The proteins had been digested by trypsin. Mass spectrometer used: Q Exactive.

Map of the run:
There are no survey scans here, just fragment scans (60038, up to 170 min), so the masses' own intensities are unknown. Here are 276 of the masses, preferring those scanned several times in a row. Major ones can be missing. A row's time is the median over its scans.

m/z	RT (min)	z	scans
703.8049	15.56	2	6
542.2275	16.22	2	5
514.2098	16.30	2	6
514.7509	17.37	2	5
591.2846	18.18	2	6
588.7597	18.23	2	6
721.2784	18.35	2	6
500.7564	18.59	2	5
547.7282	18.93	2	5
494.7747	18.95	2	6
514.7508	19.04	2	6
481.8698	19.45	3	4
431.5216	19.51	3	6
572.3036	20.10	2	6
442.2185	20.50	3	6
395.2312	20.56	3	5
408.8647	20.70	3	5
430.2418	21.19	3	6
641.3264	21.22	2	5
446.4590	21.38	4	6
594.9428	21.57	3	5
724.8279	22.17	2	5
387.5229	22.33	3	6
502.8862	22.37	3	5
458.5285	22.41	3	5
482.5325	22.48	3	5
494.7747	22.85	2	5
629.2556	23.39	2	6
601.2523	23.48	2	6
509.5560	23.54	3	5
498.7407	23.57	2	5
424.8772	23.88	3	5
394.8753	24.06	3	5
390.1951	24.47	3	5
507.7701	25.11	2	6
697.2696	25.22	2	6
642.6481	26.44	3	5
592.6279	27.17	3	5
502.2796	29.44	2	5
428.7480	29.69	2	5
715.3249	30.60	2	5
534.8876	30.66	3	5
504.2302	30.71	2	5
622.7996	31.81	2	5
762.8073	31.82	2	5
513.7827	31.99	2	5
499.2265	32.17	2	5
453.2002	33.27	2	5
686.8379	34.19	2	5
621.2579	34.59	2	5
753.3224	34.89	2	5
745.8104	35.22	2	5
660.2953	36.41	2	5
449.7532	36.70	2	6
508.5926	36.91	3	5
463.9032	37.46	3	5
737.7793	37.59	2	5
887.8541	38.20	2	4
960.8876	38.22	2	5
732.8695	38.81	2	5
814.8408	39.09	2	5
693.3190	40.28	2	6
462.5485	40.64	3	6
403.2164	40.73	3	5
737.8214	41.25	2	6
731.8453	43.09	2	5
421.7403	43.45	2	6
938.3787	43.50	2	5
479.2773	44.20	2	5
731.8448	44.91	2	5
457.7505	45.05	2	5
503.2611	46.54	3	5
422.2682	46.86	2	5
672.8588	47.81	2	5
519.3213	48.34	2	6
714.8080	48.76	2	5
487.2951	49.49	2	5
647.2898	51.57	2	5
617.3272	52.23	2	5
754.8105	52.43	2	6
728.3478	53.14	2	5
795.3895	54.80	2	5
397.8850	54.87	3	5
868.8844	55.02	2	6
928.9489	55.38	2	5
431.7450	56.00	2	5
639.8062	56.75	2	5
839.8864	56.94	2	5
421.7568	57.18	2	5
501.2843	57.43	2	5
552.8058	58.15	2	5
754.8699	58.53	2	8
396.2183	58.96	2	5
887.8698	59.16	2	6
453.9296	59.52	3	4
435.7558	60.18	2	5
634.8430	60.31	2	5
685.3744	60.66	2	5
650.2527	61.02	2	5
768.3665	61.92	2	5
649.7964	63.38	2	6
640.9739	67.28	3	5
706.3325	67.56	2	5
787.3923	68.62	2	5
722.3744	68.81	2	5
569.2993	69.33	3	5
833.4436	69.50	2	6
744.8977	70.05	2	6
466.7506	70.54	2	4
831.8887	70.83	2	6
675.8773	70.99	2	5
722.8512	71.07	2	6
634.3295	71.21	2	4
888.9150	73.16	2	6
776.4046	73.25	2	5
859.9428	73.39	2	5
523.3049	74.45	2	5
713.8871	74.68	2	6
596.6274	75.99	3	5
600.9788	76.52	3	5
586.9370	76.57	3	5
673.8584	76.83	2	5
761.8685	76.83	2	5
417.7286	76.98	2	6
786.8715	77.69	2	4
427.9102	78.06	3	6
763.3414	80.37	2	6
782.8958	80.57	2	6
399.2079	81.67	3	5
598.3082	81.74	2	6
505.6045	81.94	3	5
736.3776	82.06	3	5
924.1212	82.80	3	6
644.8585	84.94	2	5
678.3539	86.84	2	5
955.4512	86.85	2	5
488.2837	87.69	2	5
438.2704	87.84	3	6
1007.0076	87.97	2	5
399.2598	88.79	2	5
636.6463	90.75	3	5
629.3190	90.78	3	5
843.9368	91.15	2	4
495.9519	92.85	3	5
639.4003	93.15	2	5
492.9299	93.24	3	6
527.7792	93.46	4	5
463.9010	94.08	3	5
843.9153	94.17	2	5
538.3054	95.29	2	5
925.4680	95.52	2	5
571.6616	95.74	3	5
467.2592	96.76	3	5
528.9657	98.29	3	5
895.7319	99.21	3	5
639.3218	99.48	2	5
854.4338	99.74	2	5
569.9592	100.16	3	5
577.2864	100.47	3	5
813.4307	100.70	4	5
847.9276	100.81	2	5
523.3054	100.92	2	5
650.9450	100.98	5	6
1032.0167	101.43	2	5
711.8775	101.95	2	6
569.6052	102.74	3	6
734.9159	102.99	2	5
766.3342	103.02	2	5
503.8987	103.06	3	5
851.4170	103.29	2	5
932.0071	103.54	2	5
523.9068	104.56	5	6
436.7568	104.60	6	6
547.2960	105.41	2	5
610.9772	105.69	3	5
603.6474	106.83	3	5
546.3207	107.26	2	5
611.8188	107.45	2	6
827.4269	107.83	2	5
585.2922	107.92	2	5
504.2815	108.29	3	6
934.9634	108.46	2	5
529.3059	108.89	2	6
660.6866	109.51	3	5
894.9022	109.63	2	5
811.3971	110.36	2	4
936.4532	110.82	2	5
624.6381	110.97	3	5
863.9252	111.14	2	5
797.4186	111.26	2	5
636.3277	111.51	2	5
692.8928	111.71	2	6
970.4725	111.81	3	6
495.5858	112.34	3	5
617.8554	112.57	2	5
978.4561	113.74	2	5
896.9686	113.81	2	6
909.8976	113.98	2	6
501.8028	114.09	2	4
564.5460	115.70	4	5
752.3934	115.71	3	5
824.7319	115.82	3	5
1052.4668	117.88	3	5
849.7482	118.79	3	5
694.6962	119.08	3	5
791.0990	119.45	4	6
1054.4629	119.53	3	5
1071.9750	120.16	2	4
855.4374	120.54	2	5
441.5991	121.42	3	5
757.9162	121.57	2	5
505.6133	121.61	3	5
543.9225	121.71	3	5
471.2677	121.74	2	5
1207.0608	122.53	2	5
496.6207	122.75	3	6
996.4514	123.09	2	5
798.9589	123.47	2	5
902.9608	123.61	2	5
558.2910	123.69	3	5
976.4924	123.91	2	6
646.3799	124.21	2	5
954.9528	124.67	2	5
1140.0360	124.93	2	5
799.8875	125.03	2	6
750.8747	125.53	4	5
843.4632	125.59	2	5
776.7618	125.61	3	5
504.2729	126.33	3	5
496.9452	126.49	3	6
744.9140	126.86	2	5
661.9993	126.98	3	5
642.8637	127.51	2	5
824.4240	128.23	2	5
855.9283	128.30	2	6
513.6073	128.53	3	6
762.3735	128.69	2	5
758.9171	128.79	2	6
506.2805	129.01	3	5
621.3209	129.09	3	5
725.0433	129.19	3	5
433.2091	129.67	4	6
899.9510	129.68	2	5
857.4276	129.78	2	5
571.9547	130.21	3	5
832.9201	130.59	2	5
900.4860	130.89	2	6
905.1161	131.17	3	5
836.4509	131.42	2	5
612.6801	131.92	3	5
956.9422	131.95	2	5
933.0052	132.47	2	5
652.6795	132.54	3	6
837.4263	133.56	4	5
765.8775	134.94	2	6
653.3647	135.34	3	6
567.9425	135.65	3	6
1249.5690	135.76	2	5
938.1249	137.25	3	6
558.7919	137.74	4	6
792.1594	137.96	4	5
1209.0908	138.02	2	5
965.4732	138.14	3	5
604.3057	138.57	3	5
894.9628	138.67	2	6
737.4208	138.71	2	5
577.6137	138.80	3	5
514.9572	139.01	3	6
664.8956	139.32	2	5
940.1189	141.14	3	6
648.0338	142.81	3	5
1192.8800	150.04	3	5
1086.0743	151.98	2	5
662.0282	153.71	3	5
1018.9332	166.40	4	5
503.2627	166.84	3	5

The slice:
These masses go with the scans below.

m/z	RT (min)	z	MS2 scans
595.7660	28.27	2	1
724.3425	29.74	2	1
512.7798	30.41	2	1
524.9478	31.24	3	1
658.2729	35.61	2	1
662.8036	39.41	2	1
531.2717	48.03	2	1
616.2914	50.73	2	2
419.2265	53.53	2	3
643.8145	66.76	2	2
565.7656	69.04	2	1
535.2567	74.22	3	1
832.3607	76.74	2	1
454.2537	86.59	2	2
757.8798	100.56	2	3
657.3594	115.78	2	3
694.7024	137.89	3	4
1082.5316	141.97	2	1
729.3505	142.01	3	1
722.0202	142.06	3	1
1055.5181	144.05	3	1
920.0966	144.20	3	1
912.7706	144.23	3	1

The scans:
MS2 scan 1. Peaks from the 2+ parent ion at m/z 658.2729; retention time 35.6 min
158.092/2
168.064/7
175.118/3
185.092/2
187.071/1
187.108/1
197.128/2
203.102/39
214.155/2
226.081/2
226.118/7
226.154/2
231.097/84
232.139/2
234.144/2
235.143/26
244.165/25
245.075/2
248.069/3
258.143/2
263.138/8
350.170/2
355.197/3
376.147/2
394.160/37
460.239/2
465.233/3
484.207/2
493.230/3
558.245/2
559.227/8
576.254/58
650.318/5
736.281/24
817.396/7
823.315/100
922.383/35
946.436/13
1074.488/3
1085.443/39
Peak labels:
ion	m/z
y1 +R	175.118
y2 +G	232.139
y5 +PSC(+57.02)	576.254
y6 +C(+57.02)	736.281
y7 +S	823.315
y8 +V	922.383
y9 +Y	1085.443
b2 +TE	231.097
b3 +Y	394.160
b4 +V	493.230
y1-NH3	158.092
y5-H2O	558.245
y5-NH3	559.227
b3-H2O	376.147
a2	203.102
a4	465.233
PS internal	185.092
VS internal	187.108
YV-CO internal	235.143
SC(+57.02) internal	248.069
YV internal	263.138
YVS internal	350.170
Putative peptide: TEYVSC(+57.02)PSC(+57.02)GR (almost certain)

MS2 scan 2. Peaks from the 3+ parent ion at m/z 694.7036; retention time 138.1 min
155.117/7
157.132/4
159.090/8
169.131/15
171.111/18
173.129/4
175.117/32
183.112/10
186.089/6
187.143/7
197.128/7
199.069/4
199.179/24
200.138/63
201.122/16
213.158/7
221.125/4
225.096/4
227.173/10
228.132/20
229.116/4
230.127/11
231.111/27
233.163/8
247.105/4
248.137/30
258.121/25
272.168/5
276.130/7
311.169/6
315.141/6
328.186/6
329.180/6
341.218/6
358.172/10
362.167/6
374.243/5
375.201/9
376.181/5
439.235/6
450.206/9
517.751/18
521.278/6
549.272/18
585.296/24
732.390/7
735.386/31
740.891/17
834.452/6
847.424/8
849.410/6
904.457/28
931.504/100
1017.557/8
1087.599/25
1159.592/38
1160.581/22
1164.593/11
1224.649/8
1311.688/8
Peak labels: nothing assigned
Putative peptide: unidentified

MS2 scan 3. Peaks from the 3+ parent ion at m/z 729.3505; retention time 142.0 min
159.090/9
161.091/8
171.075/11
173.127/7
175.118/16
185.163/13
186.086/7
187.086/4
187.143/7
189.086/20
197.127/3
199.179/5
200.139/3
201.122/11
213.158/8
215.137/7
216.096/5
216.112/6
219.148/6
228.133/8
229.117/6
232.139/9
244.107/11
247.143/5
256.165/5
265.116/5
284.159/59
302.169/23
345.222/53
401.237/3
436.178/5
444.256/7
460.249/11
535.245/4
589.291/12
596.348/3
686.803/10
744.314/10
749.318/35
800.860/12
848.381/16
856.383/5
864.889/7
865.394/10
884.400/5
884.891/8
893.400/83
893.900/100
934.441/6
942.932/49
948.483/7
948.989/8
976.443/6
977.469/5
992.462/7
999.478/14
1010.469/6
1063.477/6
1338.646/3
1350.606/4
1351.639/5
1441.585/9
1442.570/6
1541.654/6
Peak labels:
ion	m/z
y1 +R	175.118
y2 +G	232.139
y3 +I	345.222
y4 +D	460.249
y5 +E	589.291
y6 +C(+57.02)	749.318
y7 +V	848.381
y8 +Q	976.443
y9 +S	1063.477
y13++	744.314
y14++ +L	800.860
y15++ +Q	864.889
y16++ +G	893.400
y17++ +V	942.932
y18++ +I	999.478
b2 +ST	189.086
b3 +I	302.169
b4 +V	401.237
b10	1010.469
b13 +LSQ	1338.646
y15-NH3++	856.383
y16-H2O++	884.400
y16-NH3++	884.891
b2-H2O	171.075
b3-H2O	284.159
b10-H2O	992.462
a2	161.091
SL-CO internal	173.127
IV-CO internal	185.163
GQ internal	186.086
TI-CO internal	187.143
TI-H2O internal	197.127
QV-CO internal	200.139
SL internal	201.122
IV internal	213.158
TI internal	215.137
SQ internal	216.096
QV internal	228.133
DI internal	229.117
GQLD(+21.98) internal	436.178
y15++ 13C	865.394
y16++ 13C	893.900
Putative peptide: STIVGQLDSSLSQVC(+57.02)EDIGR with a sodium ion in place of a proton (+21.982 Da); the site is not settled (highly likely)

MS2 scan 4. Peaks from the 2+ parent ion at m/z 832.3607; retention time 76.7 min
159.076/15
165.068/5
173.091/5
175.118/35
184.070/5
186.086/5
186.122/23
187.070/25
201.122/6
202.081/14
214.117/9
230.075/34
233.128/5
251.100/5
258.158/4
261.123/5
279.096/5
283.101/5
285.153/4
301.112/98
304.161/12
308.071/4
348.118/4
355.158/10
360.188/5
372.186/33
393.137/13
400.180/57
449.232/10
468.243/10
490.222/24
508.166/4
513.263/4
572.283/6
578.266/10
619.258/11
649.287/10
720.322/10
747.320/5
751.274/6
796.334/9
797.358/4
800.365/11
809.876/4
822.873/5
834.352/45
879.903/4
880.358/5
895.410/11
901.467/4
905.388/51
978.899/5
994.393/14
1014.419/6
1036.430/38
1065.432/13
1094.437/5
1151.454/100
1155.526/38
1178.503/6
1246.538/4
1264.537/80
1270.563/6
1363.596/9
Peak labels:
ion	m/z
y1 +R	175.118
y2 +E	304.161
y4 +GE	490.222
y5 +E	619.258
y6 +Q	747.320
y7 +S	834.352
y8 +A	905.388
y9 +M	1036.430
y10 +D	1151.454
y11 +I	1264.537
y12 +V	1363.596
b2 +DA	187.070
b3 +N	301.112
b4 +V	400.180
b5 +I	513.263
y11-H2O	1246.538
b3-H2O	283.101
a2	159.076
a4	372.186
AN internal	186.086
NV-CO internal	186.122
NV internal	214.117
ANV internal	285.153
Putative peptide: DANVIDMASQEGEER (almost certain)

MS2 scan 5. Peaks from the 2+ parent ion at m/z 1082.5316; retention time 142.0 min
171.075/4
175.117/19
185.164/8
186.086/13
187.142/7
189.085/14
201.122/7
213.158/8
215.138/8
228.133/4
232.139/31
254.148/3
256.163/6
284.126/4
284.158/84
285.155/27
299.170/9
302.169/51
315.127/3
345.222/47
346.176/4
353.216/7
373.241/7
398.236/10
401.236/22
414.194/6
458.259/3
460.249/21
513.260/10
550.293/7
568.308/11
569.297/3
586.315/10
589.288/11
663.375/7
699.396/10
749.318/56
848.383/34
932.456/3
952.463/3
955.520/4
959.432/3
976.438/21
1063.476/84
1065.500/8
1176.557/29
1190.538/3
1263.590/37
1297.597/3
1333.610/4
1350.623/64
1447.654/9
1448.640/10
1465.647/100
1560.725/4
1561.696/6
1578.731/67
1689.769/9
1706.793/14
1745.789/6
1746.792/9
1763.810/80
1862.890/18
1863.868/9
Against scan 3, this peptide measures about 21.98 Da lighter. Shared peaks include scan 3's y2, y3, y4, y5, y6, y7, y8 and y9.
Peak labels:
ion	m/z
y1 +R	175.117
y2 +G	232.139
y3 +I	345.222
y4 +D	460.249
y5 +E	589.288
y6 +C(+57.02)	749.318
y7 +V	848.383
y8 +Q	976.438
y9 +S	1063.476
y10 +L	1176.557
y11 +S	1263.590
y12 +S	1350.623
y13 +D	1465.647
y14 +L	1578.731
y15 +Q	1706.793
y16 +G	1763.810
y17 +V	1862.890
b2 +ST	189.085
b3 +I	302.169
b4 +V	401.236
b5 +G	458.259
b6 +Q	586.315
b7 +L	699.396
y14-H2O	1560.725
y14-NH3	1561.696
y15-NH3	1689.769
y16-H2O	1745.789
y16-NH3	1746.792
b2-H2O	171.075
b3-H2O	284.158
b6-H2O	568.308
a4	373.241
IV-CO internal	185.164
GQ internal	186.086
TI-CO internal	187.142
SL internal	201.122
IV internal	213.158
TI internal	215.138
QV internal	228.133
VGQ internal	285.155
GQL internal	299.170
IVGQ internal	398.236
GQLD internal	414.194
Putative peptide: STIVGQLDSSLSQVC(+57.02)EDIGR (almost certain)

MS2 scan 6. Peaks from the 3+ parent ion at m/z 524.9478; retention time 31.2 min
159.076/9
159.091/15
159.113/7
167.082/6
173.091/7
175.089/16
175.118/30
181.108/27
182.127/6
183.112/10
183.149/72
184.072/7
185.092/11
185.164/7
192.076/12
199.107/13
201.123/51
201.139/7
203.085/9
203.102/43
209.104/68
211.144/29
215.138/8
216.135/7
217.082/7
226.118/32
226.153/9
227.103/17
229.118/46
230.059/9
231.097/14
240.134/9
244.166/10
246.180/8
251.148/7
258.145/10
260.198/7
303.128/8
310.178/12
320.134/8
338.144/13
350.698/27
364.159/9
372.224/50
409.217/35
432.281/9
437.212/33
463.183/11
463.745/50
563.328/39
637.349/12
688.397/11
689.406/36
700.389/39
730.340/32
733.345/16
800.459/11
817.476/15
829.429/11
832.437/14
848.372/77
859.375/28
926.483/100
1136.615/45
Peak labels:
ion	m/z
y2 +PK	244.166
y4 +YR	563.328
y5 +H	700.389
y5++	350.698
y6 +E	829.429
y7 +P	926.483
y7++	463.745
y9 +PI	1136.615
y10++ +H	637.349
b2 +VE	229.118
b4 +AH	437.212
y2-H2O	226.153
a2	201.123
a4	409.217
EAH-H2O internal	320.134
EAH internal	338.144
PEH internal	364.159
Putative peptide: VEAHPIPEHYRPK (almost certain)

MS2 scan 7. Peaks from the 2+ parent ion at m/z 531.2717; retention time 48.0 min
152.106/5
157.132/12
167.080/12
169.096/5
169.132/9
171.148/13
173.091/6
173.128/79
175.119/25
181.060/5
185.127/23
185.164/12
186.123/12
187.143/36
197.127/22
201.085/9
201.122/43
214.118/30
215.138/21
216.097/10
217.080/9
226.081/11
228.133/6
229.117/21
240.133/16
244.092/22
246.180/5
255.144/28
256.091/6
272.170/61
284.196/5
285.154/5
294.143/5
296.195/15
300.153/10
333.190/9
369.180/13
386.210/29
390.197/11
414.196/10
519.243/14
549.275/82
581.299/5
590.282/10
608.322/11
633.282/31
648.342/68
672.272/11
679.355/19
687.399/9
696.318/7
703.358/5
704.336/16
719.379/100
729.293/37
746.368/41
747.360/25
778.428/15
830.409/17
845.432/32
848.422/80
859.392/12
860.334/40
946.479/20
Peak labels:
ion	m/z
y1 +R	175.119
y2 +P	272.170
y3 +N	386.210
y4 +Y	549.275
y5 +V	648.342
y6 +A	719.379
y7 +E	848.422
b3 +GGV	214.118
b5 +EA	414.196
y2-NH3	255.144
y7-H2O	830.409
a3	186.123
VEA internal	300.153
Putative peptide: GGVEAVYNPR (almost certain)

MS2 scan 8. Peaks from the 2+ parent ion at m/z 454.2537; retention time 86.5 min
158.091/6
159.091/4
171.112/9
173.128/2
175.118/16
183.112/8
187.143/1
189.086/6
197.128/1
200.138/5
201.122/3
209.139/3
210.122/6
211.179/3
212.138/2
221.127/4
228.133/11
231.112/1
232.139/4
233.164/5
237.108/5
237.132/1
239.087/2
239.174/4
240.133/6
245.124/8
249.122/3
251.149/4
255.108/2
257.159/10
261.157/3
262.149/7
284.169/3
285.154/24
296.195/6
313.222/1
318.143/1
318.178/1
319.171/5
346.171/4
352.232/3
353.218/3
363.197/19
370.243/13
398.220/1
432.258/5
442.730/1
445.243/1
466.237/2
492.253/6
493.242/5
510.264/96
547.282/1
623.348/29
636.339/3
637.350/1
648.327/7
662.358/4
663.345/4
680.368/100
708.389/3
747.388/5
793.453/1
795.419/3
Peak labels:
ion	m/z
y1 +R	175.118
y2 +S	262.149
y3 +T	363.197
y4 +F	510.264
y5 +I	623.348
y6 +G	680.368
y7 +L	793.453
b3 +GGL	228.133
b4 +G	285.154
y1-NH3	158.091
y2-NH3	245.124
y3-NH3	346.171
y4-H2O	492.253
y4-NH3	493.242
y6-H2O	662.358
y6-NH3	663.345
b3-H2O	210.122
a3	200.138
a4	257.159
p-H2O++	445.243
GL internal	171.112
TS internal	189.086
FT-CO internal	221.127
FT-H2O internal	231.112
IF-CO internal	233.164
FT internal	249.122
IF internal	261.157
GIF internal	318.178
Putative peptide: GGLGIFTSR (almost certain)

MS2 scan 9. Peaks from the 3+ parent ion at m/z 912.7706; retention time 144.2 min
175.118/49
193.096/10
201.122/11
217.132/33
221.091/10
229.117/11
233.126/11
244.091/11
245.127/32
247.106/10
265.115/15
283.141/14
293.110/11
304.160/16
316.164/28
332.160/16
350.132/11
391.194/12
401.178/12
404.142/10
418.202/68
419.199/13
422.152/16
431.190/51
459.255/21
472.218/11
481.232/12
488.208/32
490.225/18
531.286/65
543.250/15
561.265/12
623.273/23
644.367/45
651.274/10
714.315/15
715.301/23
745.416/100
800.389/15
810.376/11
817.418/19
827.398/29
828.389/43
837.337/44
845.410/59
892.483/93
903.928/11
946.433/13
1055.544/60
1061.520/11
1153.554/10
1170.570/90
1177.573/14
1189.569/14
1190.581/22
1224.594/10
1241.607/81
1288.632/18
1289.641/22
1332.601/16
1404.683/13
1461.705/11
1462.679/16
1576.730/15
Peak labels:
ion	m/z
y1 +R	175.118
y2 +E	304.160
y3 +N	418.202
y4 +L	531.286
y5 +L	644.367
y6 +T	745.416
y7 +F	892.483
y8 +Y	1055.544
y9 +D	1170.570
y10 +A	1241.607
y11 +Y	1404.683
y12 +G	1461.705
y13 +D	1576.730
y16++ +PFA	946.433
b5	490.225
b6 +A	561.265
b9 +NGI	845.410
b14	1332.601
y9-NH3	1153.554
y10-NH3	1224.594
b4-H2O	401.178
b5-H2O	472.218
b6-H2O	543.250
b8-H2O	714.315
b8-NH3	715.301
b9-H2O	827.398
b9-NH3	828.389
a9	817.418
GY-CO internal	193.096
PF-CO internal	217.132
GY internal	221.091
NE internal	244.091
PF internal	245.127
PFA internal	316.164
PYA internal	332.160
YAD internal	350.132
PFAD internal	431.190
PFADG internal	488.208
PFADGY internal	651.274
Putative peptide: TGPYAANGIPFADGYADYFTLLNER (almost certain)

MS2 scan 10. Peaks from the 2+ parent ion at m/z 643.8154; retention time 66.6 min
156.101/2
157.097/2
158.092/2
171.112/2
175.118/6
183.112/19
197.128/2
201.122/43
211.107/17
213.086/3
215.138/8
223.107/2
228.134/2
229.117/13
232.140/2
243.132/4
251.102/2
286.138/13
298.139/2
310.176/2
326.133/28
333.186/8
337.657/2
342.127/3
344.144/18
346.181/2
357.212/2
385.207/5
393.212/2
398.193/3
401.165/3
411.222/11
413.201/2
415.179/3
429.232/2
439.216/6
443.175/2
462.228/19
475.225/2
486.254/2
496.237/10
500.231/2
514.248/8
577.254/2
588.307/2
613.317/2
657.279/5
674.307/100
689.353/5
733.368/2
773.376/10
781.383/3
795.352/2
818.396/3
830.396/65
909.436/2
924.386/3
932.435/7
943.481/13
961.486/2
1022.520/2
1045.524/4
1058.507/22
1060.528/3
Peak labels:
ion	m/z
y1 +R	175.118
y2 +G	232.140
y3 +T	333.186
y4 +E	462.228
y5 +D	577.254
y6 +P	674.307
y6++	337.657
y7 +V	773.376
y8 +G	830.396
y9 +I	943.481
y10 +D	1058.507
b2 +EV	229.117
b3 +D	344.144
b5 +IG	514.248
b6 +V	613.317
y1-NH3	158.092
y6-NH3	657.279
b2-H2O	211.107
b3-H2O	326.133
b4-H2O	439.216
b5-H2O	496.237
a2	201.122
a5	486.254
GV internal	157.097
IG internal	171.112
VP internal	197.128
PD internal	213.086
DIG internal	286.138
PDE internal	342.127
VDIG internal	385.207
PDET internal	443.175
Putative peptide: EVDIGVPDETGR (almost certain)

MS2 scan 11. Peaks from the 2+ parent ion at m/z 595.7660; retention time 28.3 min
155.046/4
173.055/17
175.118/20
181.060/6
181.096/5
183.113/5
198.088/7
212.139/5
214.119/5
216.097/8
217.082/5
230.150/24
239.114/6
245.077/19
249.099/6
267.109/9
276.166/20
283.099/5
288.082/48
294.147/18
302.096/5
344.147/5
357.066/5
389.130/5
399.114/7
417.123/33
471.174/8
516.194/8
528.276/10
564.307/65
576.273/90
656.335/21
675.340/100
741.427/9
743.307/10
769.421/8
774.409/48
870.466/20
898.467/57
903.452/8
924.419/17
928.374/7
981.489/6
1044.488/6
Peak labels:
ion	m/z
y1 +R	175.118
y2 +T	276.166
y5 +GNE	576.273
y6 +V	675.340
y7 +V	774.409
y8 +E	903.452
b2 +DG	173.055
b3 +D	288.082
b4 +E	417.123
b5 +V	516.194
b2-H2O	155.046
b4-H2O	399.114
a4	389.130
DE-CO internal	217.082
DE internal	245.077
GDE internal	302.096
DEV internal	344.147
Putative peptide: DGDEVVGNETR (almost certain)

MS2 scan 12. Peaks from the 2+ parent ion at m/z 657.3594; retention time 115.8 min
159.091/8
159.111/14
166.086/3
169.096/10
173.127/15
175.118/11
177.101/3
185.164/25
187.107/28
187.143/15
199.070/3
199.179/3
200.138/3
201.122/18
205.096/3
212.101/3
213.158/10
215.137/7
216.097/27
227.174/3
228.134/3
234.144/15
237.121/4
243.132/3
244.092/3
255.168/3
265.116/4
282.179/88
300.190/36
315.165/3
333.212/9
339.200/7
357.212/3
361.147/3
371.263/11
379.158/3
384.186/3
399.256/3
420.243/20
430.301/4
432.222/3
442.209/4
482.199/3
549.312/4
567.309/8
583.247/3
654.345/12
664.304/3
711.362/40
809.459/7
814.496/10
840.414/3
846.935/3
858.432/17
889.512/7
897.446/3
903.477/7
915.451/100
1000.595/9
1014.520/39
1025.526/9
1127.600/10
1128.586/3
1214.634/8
Peak labels:
ion	m/z
y2 +SK	234.144
y3 +V	333.212
y4 +S	420.243
y5 +F	567.309
y6 +S	654.345
y7 +G	711.362
y8 +F	858.432
y9 +G	915.451
y10 +V	1014.520
y11 +L	1127.600
y12 +S	1214.634
b2 +VS	187.107
b3 +L	300.190
b4 +V	399.256
y8-H2O	840.414
y9-H2O	897.446
b2-H2O	169.096
b3-H2O	282.179
a2	159.111
a4	371.263
SL-CO internal	173.127
GF-CO internal	177.101
LV-CO internal	185.164
SL internal	201.122
GF internal	205.096
LV internal	213.158
SLVG internal	357.212
GSFS internal	379.158
Putative peptide: VSLVGFGSFSVSK (almost certain)

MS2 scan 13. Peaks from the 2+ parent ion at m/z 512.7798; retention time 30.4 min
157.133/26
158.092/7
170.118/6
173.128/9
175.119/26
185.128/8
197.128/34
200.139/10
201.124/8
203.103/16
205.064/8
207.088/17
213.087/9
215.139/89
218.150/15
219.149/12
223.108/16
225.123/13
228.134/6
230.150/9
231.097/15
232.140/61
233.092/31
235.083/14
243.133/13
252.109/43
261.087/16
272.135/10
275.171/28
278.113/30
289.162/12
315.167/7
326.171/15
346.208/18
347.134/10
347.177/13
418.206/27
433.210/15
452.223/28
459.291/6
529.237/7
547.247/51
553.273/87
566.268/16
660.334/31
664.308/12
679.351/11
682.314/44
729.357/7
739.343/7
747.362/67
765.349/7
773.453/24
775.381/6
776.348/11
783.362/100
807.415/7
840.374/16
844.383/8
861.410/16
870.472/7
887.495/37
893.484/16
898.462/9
Peak labels:
ion	m/z
y2 +AK	218.150
y3 +G	275.171
y4 +A	346.208
y5 +L	459.291
y5++	230.150
y8 +LSN	773.453
y9 +N	887.495
b2 +HN	252.109
b4 +LS	452.223
b5 +N	566.268
b6 +L	679.351
b8 +AG	807.415
y2-H2O	200.139
y2-NH3	201.124
y9-NH3	870.472
b2-NH3	235.083
NLS internal	315.167
Putative peptide: HNLSNLAGAK (almost certain)

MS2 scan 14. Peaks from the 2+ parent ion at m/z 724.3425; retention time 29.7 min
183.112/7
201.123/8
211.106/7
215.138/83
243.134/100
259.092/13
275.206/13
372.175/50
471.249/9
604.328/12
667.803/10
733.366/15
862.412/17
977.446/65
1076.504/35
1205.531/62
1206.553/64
Peak labels: nothing assigned
Putative peptide: unassigned

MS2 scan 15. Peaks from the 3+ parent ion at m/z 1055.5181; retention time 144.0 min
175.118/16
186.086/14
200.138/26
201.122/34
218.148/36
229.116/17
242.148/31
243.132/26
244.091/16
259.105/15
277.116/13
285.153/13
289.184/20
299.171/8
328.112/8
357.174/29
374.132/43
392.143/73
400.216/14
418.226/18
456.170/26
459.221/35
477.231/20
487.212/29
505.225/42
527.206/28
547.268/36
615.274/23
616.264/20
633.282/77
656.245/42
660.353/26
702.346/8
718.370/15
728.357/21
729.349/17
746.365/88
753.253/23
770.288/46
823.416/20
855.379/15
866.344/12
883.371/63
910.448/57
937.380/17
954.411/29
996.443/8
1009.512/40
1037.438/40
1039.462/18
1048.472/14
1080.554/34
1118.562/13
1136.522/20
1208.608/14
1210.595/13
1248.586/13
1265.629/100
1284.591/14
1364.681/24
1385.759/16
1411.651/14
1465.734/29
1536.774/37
Peak labels:
ion	m/z
y2 +KA	218.148
y3 +A	289.184
y4 +E	418.226
y5 +E	547.268
y6 +I	660.353
y7 +Y	823.416
y8 +S	910.448
y9 +V	1009.512
y10 +A	1080.554
y11 +Q	1208.608
y12 +G	1265.629
y13 +V	1364.681
y14 +T	1465.734
y15 +A	1536.774
b2 +EF	277.116
b3 +D	392.143
b4 +I	505.225
b5 +Q	633.282
b6 +I	746.365
y2-H2O	200.138
y2-NH3	201.122
y4-H2O	400.216
b2-H2O	259.105
b3-H2O	374.132
b4-H2O	487.212
b5-H2O	615.274
b5-NH3	616.264
b6-H2O	728.357
b6-NH3	729.349
a4	477.231
a6	718.370
GQ internal	186.086
DI internal	229.116
IQ internal	242.148
IE internal	243.132
DQ internal	244.091
VGQ internal	285.153
NIA internal	299.171
PDD internal	328.112
DIQ internal	357.174
PDDQ internal	456.170
PDDQA internal	527.206
PDDQAE internal	656.245
Putative peptide: EFDIQIPDDQAENIATVGQAVSYIEEAKA (almost certain)

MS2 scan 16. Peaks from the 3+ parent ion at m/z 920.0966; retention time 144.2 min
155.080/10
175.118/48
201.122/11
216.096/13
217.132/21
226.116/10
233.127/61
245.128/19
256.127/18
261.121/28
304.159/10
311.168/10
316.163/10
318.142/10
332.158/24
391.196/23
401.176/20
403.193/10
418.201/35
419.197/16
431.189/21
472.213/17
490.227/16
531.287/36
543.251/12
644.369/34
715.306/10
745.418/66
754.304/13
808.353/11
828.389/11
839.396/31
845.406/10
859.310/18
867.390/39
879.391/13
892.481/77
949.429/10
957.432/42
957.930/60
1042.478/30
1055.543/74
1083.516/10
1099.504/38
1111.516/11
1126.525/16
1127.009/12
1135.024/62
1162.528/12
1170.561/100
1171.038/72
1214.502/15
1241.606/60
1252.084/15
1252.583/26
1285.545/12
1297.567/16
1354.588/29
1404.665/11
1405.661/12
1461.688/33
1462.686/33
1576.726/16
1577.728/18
Peak labels: nothing assigned
Putative peptide: unknown

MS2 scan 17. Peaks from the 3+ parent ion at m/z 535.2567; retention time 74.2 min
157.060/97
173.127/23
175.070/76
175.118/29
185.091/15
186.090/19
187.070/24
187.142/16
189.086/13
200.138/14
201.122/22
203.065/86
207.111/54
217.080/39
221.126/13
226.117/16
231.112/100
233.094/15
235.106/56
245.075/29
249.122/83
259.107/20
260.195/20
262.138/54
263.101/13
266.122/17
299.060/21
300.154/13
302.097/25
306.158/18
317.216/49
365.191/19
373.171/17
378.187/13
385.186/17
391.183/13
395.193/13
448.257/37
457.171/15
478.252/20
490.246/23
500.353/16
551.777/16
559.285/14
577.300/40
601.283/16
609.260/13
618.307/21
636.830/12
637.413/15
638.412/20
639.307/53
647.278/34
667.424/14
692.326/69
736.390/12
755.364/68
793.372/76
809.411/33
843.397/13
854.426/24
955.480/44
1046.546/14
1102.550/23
Peak labels:
ion	m/z
y2 +DK	262.138
y3 +E	391.183
y4 +V	490.246
y5 +Q	618.307
y6 +H	755.364
y6++	378.187
y7 +V	854.426
y8 +T	955.480
y9 +F	1102.550
y9++	551.777
y11++ +GL	636.830
b2 +SD	203.065
y3-H2O	373.171
y5-NH3	601.283
a2	175.070
EGL internal	300.154
DEG internal	302.097
VHQ internal	365.191
Putative peptide: SDEGLFTVHQVEDK (almost certain)

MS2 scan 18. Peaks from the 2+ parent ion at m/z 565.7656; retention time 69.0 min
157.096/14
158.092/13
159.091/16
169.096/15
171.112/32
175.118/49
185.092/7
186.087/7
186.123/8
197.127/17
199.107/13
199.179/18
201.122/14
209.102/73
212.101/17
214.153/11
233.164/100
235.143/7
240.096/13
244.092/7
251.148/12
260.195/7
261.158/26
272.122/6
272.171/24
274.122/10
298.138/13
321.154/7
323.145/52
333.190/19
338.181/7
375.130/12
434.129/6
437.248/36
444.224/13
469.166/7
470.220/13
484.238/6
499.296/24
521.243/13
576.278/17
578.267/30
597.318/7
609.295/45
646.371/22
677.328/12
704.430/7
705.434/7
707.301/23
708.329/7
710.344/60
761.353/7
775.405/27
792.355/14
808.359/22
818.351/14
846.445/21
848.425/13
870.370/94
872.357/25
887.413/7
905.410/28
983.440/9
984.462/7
Peak labels:
ion	m/z
y1 +R	175.118
y2 +Y	338.181
y3 +V	437.248
y5 +GD	609.295
y6 +T	710.344
y7 +C(+57.02)	870.370
b2 +FL	261.158
y1-NH3	158.092
y2-NH3	321.154
a2	233.164
GDV internal	272.122
C(+57.02)TGD internal	434.129
Putative peptide: FLC(+57.02)TGDVYR (almost certain)

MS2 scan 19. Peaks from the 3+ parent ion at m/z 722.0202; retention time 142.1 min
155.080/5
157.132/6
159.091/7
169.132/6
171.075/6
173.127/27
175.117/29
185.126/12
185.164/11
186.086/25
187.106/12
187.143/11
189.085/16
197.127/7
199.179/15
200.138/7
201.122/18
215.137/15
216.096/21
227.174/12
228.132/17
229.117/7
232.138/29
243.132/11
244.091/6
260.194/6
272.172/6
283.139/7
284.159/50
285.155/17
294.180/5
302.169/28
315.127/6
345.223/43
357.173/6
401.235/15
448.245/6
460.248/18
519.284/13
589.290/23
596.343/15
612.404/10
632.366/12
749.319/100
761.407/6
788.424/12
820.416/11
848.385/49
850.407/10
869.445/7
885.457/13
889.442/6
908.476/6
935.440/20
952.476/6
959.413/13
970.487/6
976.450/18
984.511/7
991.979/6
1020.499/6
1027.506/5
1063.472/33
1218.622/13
Same neutral mass as scan 5, at another charge and at about the same time. Shared peaks include that scan's y2, y3, y4, y5, y6, y7, y8 and y9.
Peak labels:
ion	m/z
y1 +R	175.117
y2 +G	232.138
y3 +I	345.223
y4 +D	460.248
y5 +E	589.290
y6 +C(+57.02)	749.319
y7 +V	848.385
y8 +Q	976.450
y9 +S	1063.472
b2 +ST	189.085
b3 +I	302.169
b4 +V	401.235
y8-NH3	959.413
b2-H2O	171.075
b3-H2O	284.159
b10-H2O	970.487
SL-CO internal	173.127
GQ internal	186.086
TI-CO internal	187.143
TI-H2O internal	197.127
QV-CO internal	200.138
SL internal	201.122
TI internal	215.137
SQ internal	216.096
QV internal	228.132
LD internal	229.117
VGQ internal	285.155
QLD internal	357.173
Putative peptide: STIVGQLDSSLSQVC(+57.02)EDIGR (almost certain)

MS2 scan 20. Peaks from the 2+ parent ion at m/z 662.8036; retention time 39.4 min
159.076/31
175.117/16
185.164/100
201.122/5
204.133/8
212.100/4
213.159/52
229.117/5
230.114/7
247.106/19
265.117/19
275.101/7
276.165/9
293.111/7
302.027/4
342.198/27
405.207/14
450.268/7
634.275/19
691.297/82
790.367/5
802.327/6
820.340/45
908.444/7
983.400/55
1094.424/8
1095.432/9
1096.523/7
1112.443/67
Peak labels:
ion	m/z
y1 +R	175.117
y2 +T	276.165
y3 +E	405.207
y6 +GGD	634.275
y7 +G	691.297
y8 +E	820.340
y9 +Y	983.400
y10 +E	1112.443
b2 +LV	213.159
b3 +E	342.198
y8-H2O	802.327
y10-H2O	1094.424
a2	185.164
VE-CO internal	201.122
VE internal	229.117
EY-CO internal	265.117
EY-H2O internal	275.101
EY internal	293.111
y10-H2O 13C	1095.432
Putative peptide: LVEYEGGGDETR (almost certain)

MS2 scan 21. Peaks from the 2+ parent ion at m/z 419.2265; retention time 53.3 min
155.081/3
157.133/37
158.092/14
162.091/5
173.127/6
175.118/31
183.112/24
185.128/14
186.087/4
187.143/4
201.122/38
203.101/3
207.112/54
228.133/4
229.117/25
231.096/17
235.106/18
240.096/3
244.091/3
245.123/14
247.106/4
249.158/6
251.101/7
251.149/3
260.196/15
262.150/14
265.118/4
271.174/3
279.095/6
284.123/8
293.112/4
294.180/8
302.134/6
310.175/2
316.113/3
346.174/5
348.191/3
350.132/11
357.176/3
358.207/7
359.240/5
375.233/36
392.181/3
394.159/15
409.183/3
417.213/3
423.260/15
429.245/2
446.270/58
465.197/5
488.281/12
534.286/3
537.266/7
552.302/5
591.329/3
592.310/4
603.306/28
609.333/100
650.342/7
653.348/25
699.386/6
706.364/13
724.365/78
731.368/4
Peak labels:
ion	m/z
y1 +R	175.118
y2 +S	262.150
y3 +L	375.233
y4 +A	446.270
y5 +Y	609.333
y6 +D	724.365
b2 +LD	229.117
b3 +Y	392.181
y1-NH3	158.092
y2-NH3	245.123
y3-NH3	358.207
y4-NH3	429.245
y5-NH3	592.310
a2	201.122
AL-CO internal	157.133
AL internal	185.128
YA-CO internal	207.112
YA internal	235.106
DY-CO internal	251.101
DY internal	279.095
YAL internal	348.191
DYA internal	350.132
Putative peptide: LDYALSR (highly likely)

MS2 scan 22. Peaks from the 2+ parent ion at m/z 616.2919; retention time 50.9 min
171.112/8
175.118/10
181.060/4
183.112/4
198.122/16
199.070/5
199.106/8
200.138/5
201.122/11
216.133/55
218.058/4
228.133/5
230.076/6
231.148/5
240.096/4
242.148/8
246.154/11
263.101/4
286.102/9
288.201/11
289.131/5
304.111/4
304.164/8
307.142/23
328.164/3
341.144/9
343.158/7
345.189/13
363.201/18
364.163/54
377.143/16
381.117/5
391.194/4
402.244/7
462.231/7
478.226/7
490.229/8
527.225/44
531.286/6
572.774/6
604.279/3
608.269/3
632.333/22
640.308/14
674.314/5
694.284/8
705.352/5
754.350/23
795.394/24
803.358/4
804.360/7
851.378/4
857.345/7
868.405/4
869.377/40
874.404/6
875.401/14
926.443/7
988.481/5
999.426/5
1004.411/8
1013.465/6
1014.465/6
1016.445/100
Peak labels:
ion	m/z
y2 +C(+57.02)K	307.142
y3 +G	364.163
y4 +Y	527.225
y5 +L	640.308
y6 +N	754.350
y7 +D	869.377
y8 +F	1016.445
y9++ +K	572.774
b2 +SK	216.133
b3 +F	363.201
b4 +D	478.226
b6 +NL	705.352
y2-H2O	289.131
y8-NH3	999.426
b2-H2O	198.122
b2-NH3	199.106
b3-H2O	345.189
NL-CO internal	200.138
GC(+57.02) internal	218.058
NL internal	228.133
DN internal	230.076
FD internal	263.101
DNL internal	343.158
FDN internal	377.143
YGC(+57.02) internal	381.117
KFD internal	391.194
FDNL internal	490.229
Putative peptide: SKFDNLYGC(+57.02)K (almost certain)

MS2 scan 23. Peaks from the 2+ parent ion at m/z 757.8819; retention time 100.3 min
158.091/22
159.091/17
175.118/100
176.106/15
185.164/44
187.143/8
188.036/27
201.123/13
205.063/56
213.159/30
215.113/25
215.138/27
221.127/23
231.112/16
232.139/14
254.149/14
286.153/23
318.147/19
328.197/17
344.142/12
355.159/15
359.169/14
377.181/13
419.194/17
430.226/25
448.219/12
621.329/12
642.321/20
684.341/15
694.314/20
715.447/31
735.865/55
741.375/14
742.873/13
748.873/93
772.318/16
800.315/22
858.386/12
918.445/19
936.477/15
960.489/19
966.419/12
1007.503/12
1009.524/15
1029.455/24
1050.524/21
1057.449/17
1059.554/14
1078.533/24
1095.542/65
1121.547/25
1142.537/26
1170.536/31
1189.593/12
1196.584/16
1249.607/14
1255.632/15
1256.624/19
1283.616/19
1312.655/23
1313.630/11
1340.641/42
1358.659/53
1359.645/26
Peak labels:
ion	m/z
y1 +R	175.118
y2 +G	232.139
y7	715.447
y13++	684.341
b3 +FTQ	377.181
b4 +A	448.219
b7 +NSE(+21.98)	800.315
b10 +VSA	1057.449
b11 +L	1170.536
b12 +L	1283.616
b13 +G	1340.641
y1-NH3	158.091
y2-NH3	215.113
y3-NH3	328.197
y9-NH3	936.477
y10-NH3	1050.524
y11-NH3	1121.547
y12-NH3	1249.607
b2-H2O	231.112
b3-H2O	359.169
a2	221.127
a7	772.318
a10	1029.455
a11	1142.537
a12	1255.632
p-H2O++	748.873
a12 13C	1256.624
Putative peptide: FTQANSEVSALLGR with a sodium ion in place of a proton (+21.982 Da); the site is not settled (highly likely)

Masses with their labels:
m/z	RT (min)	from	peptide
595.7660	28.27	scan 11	DGDEVVGNETR
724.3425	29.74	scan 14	not assigned
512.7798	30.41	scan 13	HNLSNLAGAK
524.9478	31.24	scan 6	VEAHPIPEHYRPK
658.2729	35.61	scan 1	TEYVSC(+57.02)PSC(+57.02)GR
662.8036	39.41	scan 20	LVEYEGGGDETR
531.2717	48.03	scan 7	GGVEAVYNPR
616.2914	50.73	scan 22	SKFDNLYGC(+57.02)K
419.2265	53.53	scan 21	LDYALSR
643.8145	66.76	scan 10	EVDIGVPDETGR
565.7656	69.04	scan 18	FLC(+57.02)TGDVYR
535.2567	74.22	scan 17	SDEGLFTVHQVEDK
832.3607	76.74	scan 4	DANVIDMASQEGEER
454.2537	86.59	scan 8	GGLGIFTSR
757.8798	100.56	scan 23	FTQANSEVSALLGR + a sodium ion in place of a proton (+21.982 Da) (site open)
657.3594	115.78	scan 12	VSLVGFGSFSVSK
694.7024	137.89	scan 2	not assigned
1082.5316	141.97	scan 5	STIVGQLDSSLSQVC(+57.02)EDIGR
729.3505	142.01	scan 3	STIVGQLDSSLSQVC(+57.02)EDIGR plus a sodium ion in place of a proton (+21.982 Da), site not determined
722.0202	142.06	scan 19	STIVGQLDSSLSQVC(+57.02)EDIGR
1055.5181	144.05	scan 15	EFDIQIPDDQAENIATVGQAVSYIEEAKA
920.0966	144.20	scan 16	not assigned
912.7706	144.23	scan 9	TGPYAANGIPFADGYADYFTLLNER